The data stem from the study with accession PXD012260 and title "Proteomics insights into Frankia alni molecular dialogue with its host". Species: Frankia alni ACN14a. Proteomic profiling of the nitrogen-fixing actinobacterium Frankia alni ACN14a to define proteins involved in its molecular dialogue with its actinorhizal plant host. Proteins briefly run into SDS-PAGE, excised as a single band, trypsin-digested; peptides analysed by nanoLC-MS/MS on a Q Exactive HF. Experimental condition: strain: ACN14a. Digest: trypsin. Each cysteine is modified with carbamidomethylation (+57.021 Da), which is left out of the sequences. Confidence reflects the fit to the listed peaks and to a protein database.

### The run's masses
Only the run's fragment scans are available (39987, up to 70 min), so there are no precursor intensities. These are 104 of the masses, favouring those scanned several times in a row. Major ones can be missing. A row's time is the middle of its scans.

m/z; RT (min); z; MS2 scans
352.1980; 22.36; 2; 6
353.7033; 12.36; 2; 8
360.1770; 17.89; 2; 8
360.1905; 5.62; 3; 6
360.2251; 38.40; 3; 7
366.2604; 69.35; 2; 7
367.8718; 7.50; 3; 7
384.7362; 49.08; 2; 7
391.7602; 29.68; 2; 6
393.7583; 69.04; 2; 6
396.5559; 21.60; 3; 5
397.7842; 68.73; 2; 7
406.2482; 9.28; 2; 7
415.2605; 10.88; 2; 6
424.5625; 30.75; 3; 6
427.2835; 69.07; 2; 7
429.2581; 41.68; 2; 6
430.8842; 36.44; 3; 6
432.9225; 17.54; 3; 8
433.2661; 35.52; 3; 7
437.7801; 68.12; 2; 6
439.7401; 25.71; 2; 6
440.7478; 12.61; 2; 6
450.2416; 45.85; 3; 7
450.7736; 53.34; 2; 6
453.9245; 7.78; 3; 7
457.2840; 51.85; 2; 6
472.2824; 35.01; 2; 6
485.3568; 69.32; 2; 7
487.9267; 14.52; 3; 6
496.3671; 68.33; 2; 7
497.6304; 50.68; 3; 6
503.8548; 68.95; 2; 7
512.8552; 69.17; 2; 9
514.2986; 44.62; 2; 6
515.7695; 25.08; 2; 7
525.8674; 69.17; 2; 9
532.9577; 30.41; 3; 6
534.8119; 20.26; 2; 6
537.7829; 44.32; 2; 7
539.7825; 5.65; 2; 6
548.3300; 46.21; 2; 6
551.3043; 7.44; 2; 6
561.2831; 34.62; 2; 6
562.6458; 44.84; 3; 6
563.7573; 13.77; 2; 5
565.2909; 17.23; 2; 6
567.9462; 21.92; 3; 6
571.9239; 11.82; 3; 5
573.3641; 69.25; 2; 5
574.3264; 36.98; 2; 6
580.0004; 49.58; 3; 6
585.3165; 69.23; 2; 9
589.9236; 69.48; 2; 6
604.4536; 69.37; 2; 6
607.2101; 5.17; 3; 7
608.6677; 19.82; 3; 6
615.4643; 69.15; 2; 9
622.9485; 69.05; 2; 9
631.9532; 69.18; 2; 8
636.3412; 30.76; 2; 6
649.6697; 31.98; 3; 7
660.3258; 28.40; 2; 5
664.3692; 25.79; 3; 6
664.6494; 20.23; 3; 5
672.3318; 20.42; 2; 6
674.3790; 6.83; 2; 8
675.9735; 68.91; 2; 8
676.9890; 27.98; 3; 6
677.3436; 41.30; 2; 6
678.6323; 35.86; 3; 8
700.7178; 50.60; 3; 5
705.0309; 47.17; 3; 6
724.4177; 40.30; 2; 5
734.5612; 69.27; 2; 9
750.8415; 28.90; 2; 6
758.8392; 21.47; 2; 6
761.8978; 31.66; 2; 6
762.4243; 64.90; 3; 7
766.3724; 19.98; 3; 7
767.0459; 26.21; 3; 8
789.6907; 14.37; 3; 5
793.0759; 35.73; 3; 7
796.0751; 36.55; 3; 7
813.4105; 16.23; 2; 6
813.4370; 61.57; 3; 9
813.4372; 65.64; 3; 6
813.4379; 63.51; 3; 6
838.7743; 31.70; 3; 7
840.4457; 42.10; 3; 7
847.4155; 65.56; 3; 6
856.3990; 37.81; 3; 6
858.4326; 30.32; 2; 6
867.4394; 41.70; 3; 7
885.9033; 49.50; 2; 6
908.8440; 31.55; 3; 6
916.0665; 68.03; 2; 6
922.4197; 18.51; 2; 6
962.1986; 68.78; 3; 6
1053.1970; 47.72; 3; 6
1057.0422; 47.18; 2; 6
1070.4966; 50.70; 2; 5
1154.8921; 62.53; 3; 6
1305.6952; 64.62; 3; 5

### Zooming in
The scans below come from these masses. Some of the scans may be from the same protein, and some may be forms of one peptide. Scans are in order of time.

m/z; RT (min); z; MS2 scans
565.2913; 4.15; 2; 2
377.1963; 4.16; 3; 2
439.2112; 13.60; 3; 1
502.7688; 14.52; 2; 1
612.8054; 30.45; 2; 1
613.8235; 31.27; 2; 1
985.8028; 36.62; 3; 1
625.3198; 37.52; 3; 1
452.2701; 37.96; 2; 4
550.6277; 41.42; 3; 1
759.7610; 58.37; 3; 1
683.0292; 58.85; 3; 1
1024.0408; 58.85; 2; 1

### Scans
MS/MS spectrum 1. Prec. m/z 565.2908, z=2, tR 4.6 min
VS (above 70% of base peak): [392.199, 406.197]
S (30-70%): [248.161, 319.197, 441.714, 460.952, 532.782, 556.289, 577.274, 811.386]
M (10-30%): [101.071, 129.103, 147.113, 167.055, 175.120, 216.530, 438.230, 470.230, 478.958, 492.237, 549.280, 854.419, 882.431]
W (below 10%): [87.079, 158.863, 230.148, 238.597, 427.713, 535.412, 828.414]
Ions assigned: 147.113: y1+ +K | 248.161: y2+ +T | 319.197: y3+ +A | 577.274: b4+ | 811.386: b6+ +PH | 406.197: b6++ | 882.431: b7+ +A | 441.714: b7++ | 492.237: b8++ +T | 129.103: y1-H2O+ | 230.148: y2-H2O+ | 549.280: a4+ | 556.289: precursor-H2O++ | 101.071: imm Q
Putative IDs:
1. REQYPHATK	very strong
Source protein: Inosine-5'-monophosphate dehydrogenase (guaB, Q0RRL5)

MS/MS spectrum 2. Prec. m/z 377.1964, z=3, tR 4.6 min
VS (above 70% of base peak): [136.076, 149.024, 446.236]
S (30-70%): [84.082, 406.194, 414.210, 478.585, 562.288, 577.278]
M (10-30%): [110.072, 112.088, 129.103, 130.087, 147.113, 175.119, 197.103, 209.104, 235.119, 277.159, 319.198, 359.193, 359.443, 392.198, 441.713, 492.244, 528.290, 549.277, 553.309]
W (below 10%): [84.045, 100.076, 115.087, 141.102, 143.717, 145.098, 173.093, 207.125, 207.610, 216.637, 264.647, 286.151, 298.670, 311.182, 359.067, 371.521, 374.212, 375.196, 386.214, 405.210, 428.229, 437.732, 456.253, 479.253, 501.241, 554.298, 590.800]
Same neutral mass as scan 1, in a different charge state and at about the same time. Shared peaks include scan 1's b4+, b6++, b7++, b8++, y1+ and y3+.
Ions assigned: 147.113: y1+ +K | 319.198: y3+ +AT | 456.253: y4+ +H | 553.309: y5+ +P | 277.159: y5++ | 286.151: b2+ +RE | 414.210: b3+ +Q | 207.610: b3++ | 577.278: b4+ +Y | 406.194: b6++ +PH | 441.713: b7++ +A | 492.244: b8++ +T | 129.103: y1-H2O+ | 130.087: y1-NH3+ | 386.214: a3+ | 549.277: a4+ | 371.521: precursor-NH3+++ | 84.045: imm E-H2O | 84.082: imm K-NH3 | 110.072: imm H | 112.088: imm R-NH3 | 136.076: imm Y
Putative IDs:
1. REQYPHATK	very strong
Source protein: Inosine-5'-monophosphate dehydrogenase (guaB, Q0RRL5)

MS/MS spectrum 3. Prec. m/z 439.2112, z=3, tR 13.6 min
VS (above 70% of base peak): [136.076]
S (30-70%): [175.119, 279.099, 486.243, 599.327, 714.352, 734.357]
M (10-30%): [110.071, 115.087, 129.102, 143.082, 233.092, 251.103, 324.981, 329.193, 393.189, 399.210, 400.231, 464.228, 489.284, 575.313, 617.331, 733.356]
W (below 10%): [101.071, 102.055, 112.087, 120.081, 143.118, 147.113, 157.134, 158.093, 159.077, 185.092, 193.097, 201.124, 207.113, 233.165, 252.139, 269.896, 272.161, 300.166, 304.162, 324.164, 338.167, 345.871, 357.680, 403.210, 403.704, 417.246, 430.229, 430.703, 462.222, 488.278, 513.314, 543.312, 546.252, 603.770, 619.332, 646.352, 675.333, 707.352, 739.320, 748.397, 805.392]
Ions assigned: 175.119: y1+ +R | 393.189: y3+ +AM[Oxidation] | 464.228: y4+ +A | 739.320: b7+ | 462.222: b9++ +LA | 158.093: y1-NH3+ | 329.193: y3-CH4SO+ | 400.231: y4-CH4SO+ | 513.314: y5-CH4SO+ | 324.164: y6-NH3++ | 207.113: a2+ | 272.161: int. SLA | 112.087: imm R-NH3 | 136.076: imm Y
Putative IDs:
1. AYRGM[Oxidation]GSLAAM[Oxidation]R	strong
Source protein: Inosine-5'-monophosphate dehydrogenase (guaB, Q0RRL5)

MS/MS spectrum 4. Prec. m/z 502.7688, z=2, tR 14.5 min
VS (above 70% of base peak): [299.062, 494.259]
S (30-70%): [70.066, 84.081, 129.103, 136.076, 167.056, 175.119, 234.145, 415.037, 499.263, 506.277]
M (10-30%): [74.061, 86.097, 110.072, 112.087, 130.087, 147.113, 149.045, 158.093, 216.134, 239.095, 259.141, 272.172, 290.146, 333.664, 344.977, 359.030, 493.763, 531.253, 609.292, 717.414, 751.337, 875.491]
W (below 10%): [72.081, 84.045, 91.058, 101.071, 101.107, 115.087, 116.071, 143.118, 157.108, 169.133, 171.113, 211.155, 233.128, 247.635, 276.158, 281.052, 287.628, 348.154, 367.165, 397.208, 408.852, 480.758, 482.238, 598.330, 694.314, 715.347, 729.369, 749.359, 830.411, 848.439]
Ions assigned: 175.119: y1+ +R | 506.277: y4+ +VMT | 749.359: y6+ +QD | 848.439: y7+ +V | 499.263: b4+ | 598.330: b5+ +V | 729.369: b6+ +M | 830.411: b7+ +T | 157.108: y1-H2O+ | 158.093: y1-NH3+ | 259.141: y2-NH3+ | 482.238: b4-NH3+ | 493.763: precursor-H2O++ | 494.259: precursor-NH3++ | 72.081: imm V | 74.061: imm T | 84.045: imm Q-NH3 | 101.071: imm Q | 112.087: imm R-NH3
Putative IDs:
1. RVQDVMTR	very strong
Source protein: Inosine-5'-monophosphate dehydrogenase (guaB, Q0RRL5)
Another precursor seems to contribute: TSRGEYGM[Oxidation]DPYSK/3 at m/z 502.89, with 147.113: y1+ | 234.145: y2+ | 397.208: y3+ | 531.253: b5+ | 609.292: y5+ | 694.314: b6+ | 751.337: b7+

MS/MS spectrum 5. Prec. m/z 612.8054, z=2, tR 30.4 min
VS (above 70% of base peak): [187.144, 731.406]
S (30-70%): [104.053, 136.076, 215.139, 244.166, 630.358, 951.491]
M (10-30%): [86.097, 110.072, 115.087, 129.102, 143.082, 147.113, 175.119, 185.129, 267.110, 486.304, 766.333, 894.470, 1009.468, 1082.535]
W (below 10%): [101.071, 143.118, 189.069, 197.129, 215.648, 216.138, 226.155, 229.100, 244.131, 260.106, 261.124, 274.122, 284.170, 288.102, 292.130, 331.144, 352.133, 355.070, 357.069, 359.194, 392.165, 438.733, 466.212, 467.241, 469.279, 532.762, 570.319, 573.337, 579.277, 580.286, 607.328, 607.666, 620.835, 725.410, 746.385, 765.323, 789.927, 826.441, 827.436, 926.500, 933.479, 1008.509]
Ions assigned: 175.119: y1+ +R | 486.304: y4+ +PTI | 573.337: y5+ +S | 630.358: y6+ +G | 731.406: y7+ +T | 894.470: y8+ +Y | 951.491: y9+ +G | 1082.535: y10+ +M | 143.082: b2+ +AA | 274.122: b3+ +M | 331.144: b4+ +G | 469.279: y4-NH3+ | 438.733: y8-H2O++ | 933.479: y9-H2O+ | 467.241: y9-H2O++ | 532.762: y10-H2O++ | 115.087: a2+ | 187.144: int. TI-CO | 189.069: int. MG | 197.129: int. TI-H2O | 215.139: int. TI | 260.106: int. AMG | 352.133: int. MGY | 86.097: imm L/I | 104.053: imm M | 136.076: imm Y
Putative IDs:
1. AAMGYTGSPTIR	very strong
Source protein: Inosine-5'-monophosphate dehydrogenase (guaB, Q0RRL5)

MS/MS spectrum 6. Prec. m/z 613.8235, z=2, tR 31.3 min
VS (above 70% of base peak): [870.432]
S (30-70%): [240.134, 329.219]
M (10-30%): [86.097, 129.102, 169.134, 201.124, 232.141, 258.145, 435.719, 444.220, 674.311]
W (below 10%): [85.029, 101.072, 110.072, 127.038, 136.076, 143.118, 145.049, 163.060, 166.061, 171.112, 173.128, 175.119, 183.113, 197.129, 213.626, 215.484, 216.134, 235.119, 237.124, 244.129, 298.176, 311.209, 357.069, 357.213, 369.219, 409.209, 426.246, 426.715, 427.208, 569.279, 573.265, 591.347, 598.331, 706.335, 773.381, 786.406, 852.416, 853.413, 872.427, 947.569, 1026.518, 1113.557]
Ions assigned: 175.119: y1+ +R | 232.141: y2+ +G | 444.220: y4+ +PD | 573.265: y5+ +E | 674.311: y6+ +T | 773.381: y7+ +V | 870.432: y8+ +P | 435.719: y8++ | 1026.518: y10+ +GV | 1113.557: y11+ +S | 201.124: b2+ +IS | 258.145: b3+ +G | 357.213: b4+ +V | 852.416: y8-H2O+ | 853.413: y8-NH3+ | 426.715: y8-H2O++ | 427.208: y8-NH3++ | 183.113: b2-H2O+ | 240.134: b3-H2O+ | 173.128: a2+ | 329.219: a4+ | 169.134: int. VP-CO | 197.129: int. VP | 244.129: int. SGV | 298.176: int. PVT | 86.097: imm L/I
Putative IDs:
1. ISGVPVTEPDGR	very strong
Source protein: Inosine-5'-monophosphate dehydrogenase (guaB, Q0RRL5)

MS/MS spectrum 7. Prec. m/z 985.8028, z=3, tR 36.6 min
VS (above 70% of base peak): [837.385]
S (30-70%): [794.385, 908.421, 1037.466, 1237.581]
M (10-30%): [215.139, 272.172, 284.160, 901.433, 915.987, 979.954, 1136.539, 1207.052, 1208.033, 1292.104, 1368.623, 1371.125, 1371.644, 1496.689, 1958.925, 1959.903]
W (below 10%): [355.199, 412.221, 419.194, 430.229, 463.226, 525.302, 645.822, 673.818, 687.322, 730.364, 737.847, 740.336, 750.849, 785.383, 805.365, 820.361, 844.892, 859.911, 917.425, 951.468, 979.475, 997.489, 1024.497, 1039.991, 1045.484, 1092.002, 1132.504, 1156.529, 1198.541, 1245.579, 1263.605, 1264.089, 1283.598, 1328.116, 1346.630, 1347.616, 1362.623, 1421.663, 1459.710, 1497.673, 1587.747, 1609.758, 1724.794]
Ions assigned: 463.226: y4+ | 740.336: y6+ +NY | 837.385: y7+ +P | 419.194: y7++ | 908.421: y8+ +A | 1037.466: y9+ +E | 1136.539: y10+ +V | 1237.581: y11+ +T | 1368.623: y12+ +M | 1496.689: y13+ +Q | 1609.758: y14+ +I | 1724.794: y15+ +D | 1958.925: y17+ +PH | 979.954: y17++ | 1092.002: y19++ +SH | 1156.529: y20++ +E | 1207.052: y21++ +T | 1263.605: y22++ +L | 1292.104: y23++ +G | 1371.125: y25++ +SA | 1421.663: y26++ +T | 215.139: b2+ +IT | 430.229: b5+ +SAG | 997.489: b10+ | 1346.630: b13+ +PHD | 673.818: b13++ | 1459.710: b14+ +I | 730.364: b14++ | 1587.747: b15+ +Q | 794.385: b15++ | 859.911: b16++ +M | 1024.497: b19++ +TVE | 1347.616: b25++ | 820.361: y7-NH3+ | 1039.991: y18-NH3++ | 1198.541: y21-NH3++ | 1283.598: y23-NH3++ | 1362.623: y25-NH3++ | 284.160: b3-H2O+ | 355.199: b4-H2O+ | 412.221: b5-H2O+ | 525.302: b6-H2O+ | 979.475: b10-H2O+ | 785.383: b15-H2O++ | 901.433: b17-H2O++ | 951.468: b18-NH3++
Putative IDs:
1. ITSAGLTESHPHDIQMTVEAPNYNSSR	very strong
Source protein: Inosine-5'-monophosphate dehydrogenase (guaB, Q0RRL5)

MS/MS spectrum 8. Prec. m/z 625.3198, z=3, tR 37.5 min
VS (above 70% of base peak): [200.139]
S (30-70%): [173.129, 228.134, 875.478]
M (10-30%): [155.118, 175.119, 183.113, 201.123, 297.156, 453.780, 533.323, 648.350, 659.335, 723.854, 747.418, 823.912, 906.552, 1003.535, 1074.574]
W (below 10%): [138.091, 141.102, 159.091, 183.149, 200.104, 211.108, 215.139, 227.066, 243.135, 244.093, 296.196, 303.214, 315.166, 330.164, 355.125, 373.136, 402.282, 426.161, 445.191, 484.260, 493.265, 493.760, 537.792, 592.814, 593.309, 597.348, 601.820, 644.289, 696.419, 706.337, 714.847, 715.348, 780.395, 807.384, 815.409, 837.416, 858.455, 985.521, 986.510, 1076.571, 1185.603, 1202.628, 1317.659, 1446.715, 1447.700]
Ions assigned: 175.119: y1+ +R | 303.214: y2+ +K | 402.282: y3+ +V | 533.323: y4+ +M | 648.350: y5+ +D | 747.418: y6+ +V | 875.478: y7+ +Q | 1003.535: y8+ +Q | 1074.574: y9+ +A | 537.792: y9++ | 1202.628: y10+ +Q | 601.820: y10++ | 1317.659: y11+ +D | 659.335: y11++ | 723.854: y12++ +E | 780.395: y13++ +I | 823.912: y14++ +S | 228.134: b2+ +NL | 315.166: b3+ +S | 858.455: y7-NH3+ | 985.521: y8-H2O+ | 986.510: y8-NH3+ | 493.265: y8-H2O++ | 493.760: y8-NH3++ | 1185.603: y10-NH3+ | 592.814: y10-H2O++ | 593.309: y10-NH3++ | 714.847: y12-H2O++ | 715.348: y12-NH3++ | 211.108: b2-NH3+ | 297.156: b3-H2O+ | 200.139: a2+ | 173.129: int. LS-CO | 183.113: int. LS-H2O | 200.104: int. QA | 201.123: int. LS | 215.139: int. IE-CO | 243.135: int. IE | 244.093: int. DQ | 330.164: int. SIE | 355.125: int. EDQ-H2O | 373.136: int. EDQ | 445.191: int. SIED
Putative IDs:
1. NLSIEDQAQQVDMVKR	very strong
Source protein: Inosine-5'-monophosphate dehydrogenase (guaB, Q0RRL5)

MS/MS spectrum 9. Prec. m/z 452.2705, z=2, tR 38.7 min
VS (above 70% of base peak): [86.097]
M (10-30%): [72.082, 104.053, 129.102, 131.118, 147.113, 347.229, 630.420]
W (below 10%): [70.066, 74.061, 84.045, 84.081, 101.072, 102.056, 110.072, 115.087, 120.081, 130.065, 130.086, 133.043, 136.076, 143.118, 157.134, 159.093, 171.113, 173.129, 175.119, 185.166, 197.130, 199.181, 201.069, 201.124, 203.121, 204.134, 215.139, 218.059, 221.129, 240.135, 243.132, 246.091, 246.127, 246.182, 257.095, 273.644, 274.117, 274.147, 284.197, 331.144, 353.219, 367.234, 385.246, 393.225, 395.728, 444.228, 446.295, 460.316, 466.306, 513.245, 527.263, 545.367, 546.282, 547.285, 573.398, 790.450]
Ions assigned: 147.113: y1+ +K | 246.182: y2+ +V | 347.229: y3+ +T | 460.316: y4+ +I | 573.398: y5+ +L | 630.420: y6+ +G | 790.450: y7+ +C | 395.728: y7++ | 331.144: b3+ +LCG | 444.228: b4+ +L | 129.102: y1-H2O+ | 130.086: y1-NH3+ | 246.127: a2+ | 143.118: int. GL-CO | 171.113: int. GL | 173.129: int. TV-CO | 197.130: int. IT-H2O | 201.124: int. TV | 215.139: int. IT | 218.059: int. CG | 284.197: int. GLI | 385.246: int. GLIT | 72.082: imm V | 74.061: imm T | 84.081: imm K-NH3 | 86.097: imm L/I | 133.043: imm C(cam)
Putative IDs:
1. LCGLITVK	very strong
Source protein: Inosine-5'-monophosphate dehydrogenase (guaB, Q0RRL5)

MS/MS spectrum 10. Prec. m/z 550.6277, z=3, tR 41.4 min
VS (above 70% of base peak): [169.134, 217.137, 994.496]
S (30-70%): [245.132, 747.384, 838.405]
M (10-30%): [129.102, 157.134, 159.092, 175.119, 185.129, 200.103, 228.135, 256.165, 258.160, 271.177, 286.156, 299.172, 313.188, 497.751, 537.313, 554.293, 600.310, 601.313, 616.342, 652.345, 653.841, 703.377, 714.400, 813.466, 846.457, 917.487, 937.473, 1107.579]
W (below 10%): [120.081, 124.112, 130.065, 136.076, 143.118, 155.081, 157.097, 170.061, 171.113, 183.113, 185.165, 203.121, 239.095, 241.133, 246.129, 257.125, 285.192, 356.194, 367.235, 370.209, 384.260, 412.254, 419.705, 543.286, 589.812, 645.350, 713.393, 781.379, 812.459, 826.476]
Ions assigned: 175.119: y1+ +R | 537.313: y4+ +AYK | 652.345: y5+ +D | 781.379: y6+ +E | 838.405: y7+ +G | 419.705: y7++ | 937.473: y8+ +V | 994.496: y9+ +G | 497.751: y9++ | 1107.579: y10+ +I | 554.293: y10++ | 589.812: y11++ +A | 653.841: y13++ +GA | 703.377: y14++ +V | 245.132: b2+ +LM | 217.137: a2+ | 129.102: int. VG-CO | 143.118: int. IG-CO | 157.097: int. VG | 157.134: int. AI-CO | 171.113: int. IG | 185.129: int. AI | 200.103: int. GAA | 228.135: int. VGA | 256.165: int. AAI | 299.172: int. VGAA | 313.188: int. GAAI | 136.076: imm Y
Putative IDs:
1. LMVGAAIGVGEDAYKR	very strong
Source protein: Inosine-5'-monophosphate dehydrogenase (guaB, Q0RRL5)
Another precursor seems to contribute: WVVLGPNGAGK/2 at m/z 549.31, with 286.156: b2+ | 543.286: y6+ | 600.310: y7+ | 713.393: y8+ | 812.459: y9+

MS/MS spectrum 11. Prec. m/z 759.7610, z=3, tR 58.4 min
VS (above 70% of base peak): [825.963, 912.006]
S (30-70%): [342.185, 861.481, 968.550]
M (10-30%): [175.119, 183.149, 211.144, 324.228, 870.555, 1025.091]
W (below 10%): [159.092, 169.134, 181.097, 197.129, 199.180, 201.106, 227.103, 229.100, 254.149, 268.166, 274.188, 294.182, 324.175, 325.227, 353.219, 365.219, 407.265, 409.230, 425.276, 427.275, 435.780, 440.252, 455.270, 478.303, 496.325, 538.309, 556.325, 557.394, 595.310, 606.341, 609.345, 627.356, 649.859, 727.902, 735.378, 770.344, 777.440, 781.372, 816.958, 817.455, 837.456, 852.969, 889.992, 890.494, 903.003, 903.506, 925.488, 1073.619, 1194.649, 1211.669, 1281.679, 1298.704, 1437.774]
Ions assigned: 175.119: y1+ +R | 557.394: y4+ +LLR | 870.555: y7+ +ALE | 435.780: y7++ | 1211.669: y10+ +PED | 606.341: y10++ | 1298.704: y11+ +S | 649.859: y11++ | 727.902: y13++ +GV | 777.440: y14++ +V | 825.963: y15++ +P | 861.481: y16++ +A | 912.006: y17++ +T | 968.550: y18++ +I | 1025.091: y19++ +L | 1073.619: y20++ +P | 229.100: b2+ +MP | 342.185: b3+ +L | 455.270: b4+ +I | 556.325: b5+ +T | 627.356: b6+ +A | 427.275: y3-NH3+ | 1194.649: y10-NH3+ | 1281.679: y11-NH3+ | 1437.774: y13-NH3+ | 816.958: y15-H2O++ | 817.455: y15-NH3++ | 852.969: y16-NH3++ | 903.003: y17-H2O++ | 324.175: b3-H2O+ | 538.309: b5-H2O+ | 609.345: b6-H2O+ | 201.106: a2+ | 169.134: int. PV-CO | 183.149: int. PL-CO | 197.129: int. PV | 211.144: int. PL | 227.103: int. PE | 254.149: int. PVG | 268.166: int. APV | 324.228: int. PLI | 353.219: int. PVGV | 425.276: int. PLIT | 440.252: int. PVGVS | 903.506: y17-H2O++ isotope
Putative IDs:
1. MPLITAPVGVSPEDALELLRR	very strong
Source protein: Inosine-5'-monophosphate dehydrogenase (guaB, Q0RRL5)

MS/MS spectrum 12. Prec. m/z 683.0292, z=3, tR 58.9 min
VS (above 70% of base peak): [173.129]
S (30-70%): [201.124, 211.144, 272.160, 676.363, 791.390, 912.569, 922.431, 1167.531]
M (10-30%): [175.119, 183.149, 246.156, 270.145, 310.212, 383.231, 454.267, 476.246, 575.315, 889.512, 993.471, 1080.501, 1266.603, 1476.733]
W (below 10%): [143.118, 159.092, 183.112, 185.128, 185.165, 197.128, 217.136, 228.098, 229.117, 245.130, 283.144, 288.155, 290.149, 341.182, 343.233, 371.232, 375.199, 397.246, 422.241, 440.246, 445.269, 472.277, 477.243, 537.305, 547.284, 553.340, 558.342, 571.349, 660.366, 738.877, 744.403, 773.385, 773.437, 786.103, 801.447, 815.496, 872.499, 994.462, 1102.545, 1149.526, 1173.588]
Ions assigned: 175.119: y1+ +R | 246.156: y2+ +A | 375.199: y3+ +E | 476.246: y4+ +T | 575.315: y5+ +V | 676.363: y6+ +T | 791.390: y7+ +D | 922.431: y8+ +M | 993.471: y9+ +A | 1080.501: y10+ +S | 1167.531: y11+ +S | 1266.603: y12+ +V | 1476.733: y14+ +PL | 738.877: y14++ | 201.124: b2+ +SI | 288.155: b3+ +S | 472.277: b5+ +LA | 571.349: b6+ +V | 773.385: y7-H2O+ | 1149.526: y11-H2O+ | 183.112: b2-H2O+ | 270.145: b3-H2O+ | 383.231: b4-H2O+ | 454.267: b5-H2O+ | 553.340: b6-H2O+ | 173.129: a2+ | 183.149: int. PL-CO | 185.128: int. LA | 197.128: int. VP | 211.144: int. PL | 272.160: int. SLA | 310.212: int. VPL | 371.232: int. SLAV | 397.246: int. PLVS
Putative IDs:
1. SISLAVPLVSSAMDTVTEAR	very strong
Source protein: Inosine-5'-monophosphate dehydrogenase (guaB, Q0RRL5)

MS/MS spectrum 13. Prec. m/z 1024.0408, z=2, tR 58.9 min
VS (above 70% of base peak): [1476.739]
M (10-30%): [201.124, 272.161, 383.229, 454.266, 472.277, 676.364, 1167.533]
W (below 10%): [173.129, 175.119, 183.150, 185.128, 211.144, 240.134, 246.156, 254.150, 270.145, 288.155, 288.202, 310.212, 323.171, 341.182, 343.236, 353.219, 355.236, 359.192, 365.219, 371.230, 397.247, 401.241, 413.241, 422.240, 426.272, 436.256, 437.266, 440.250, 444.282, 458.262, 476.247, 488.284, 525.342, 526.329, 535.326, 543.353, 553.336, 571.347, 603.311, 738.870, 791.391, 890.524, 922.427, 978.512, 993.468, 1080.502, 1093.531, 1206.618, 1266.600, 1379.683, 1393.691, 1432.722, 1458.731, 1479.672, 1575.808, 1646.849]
The same neutral mass as scan 12, in a different charge state and at about the same time. The peaks in common include that scan's y7+, y8+, y9+, y10+, y11+, y12+, y14+ and y14++.
Ions assigned: 175.119: y1+ +R | 246.156: y2+ +A | 476.247: y4+ +TE | 676.364: y6+ +TV | 791.391: y7+ +D | 922.427: y8+ +M | 993.468: y9+ +A | 1080.502: y10+ +S | 1167.533: y11+ +S | 1266.600: y12+ +V | 1379.683: y13+ +L | 1476.739: y14+ +P | 738.870: y14++ | 1575.808: y15+ +V | 1646.849: y16+ +A | 201.124: b2+ +SI | 288.155: b3+ +S | 401.241: b4+ +L | 472.277: b5+ +A | 571.347: b6+ +V | 1458.731: y14-H2O+ | 270.145: b3-H2O+ | 383.229: b4-H2O+ | 454.266: b5-H2O+ | 553.336: b6-H2O+ | 173.129: a2+ | 444.282: a5+ | 543.353: a6+ | 183.150: int. PL-CO | 185.128: int. LA | 211.144: int. PL | 254.150: int. SLA-H2O | 272.161: int. SLA | 310.212: int. VPL | 371.230: int. SLAV | 397.247: int. PLVS
Putative IDs:
1. SISLAVPLVSSAMDTVTEAR	very strong
Source protein: Inosine-5'-monophosphate dehydrogenase (guaB, Q0RRL5)

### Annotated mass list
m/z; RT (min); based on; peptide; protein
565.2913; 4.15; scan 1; REQYPHATK; guaB
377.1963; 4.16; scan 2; REQYPHATK; guaB
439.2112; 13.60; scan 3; AYRGM[Oxidation]GSLAAM[Oxidation]R; guaB
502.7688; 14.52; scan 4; RVQDVMTR; guaB
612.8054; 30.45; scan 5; AAMGYTGSPTIR; guaB
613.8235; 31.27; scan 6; ISGVPVTEPDGR; guaB
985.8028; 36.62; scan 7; ITSAGLTESHPHDIQMTVEAPNYNSSR; guaB
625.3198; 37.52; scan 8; NLSIEDQAQQVDMVKR; guaB
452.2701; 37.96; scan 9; LCGLITVK; guaB
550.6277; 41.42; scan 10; LMVGAAIGVGEDAYKR; guaB
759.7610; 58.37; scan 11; MPLITAPVGVSPEDALELLRR; guaB
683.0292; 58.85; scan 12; SISLAVPLVSSAMDTVTEAR; guaB
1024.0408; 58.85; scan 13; SISLAVPLVSSAMDTVTEAR; guaB

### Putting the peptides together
- Scans 1, 2, 3, 4, 5, 6, 7, 8, 9, 10, 11, 12 and 13: 11 peptides of Inosine-5'-monophosphate dehydrogenase (guaB, Q0RRL5). These scans cover residues 47-66, 83-98, 128-139, 158-186, 201-208, 213-221, 227-242, 399-410, 462-473 and 484-510 of its 510 residues.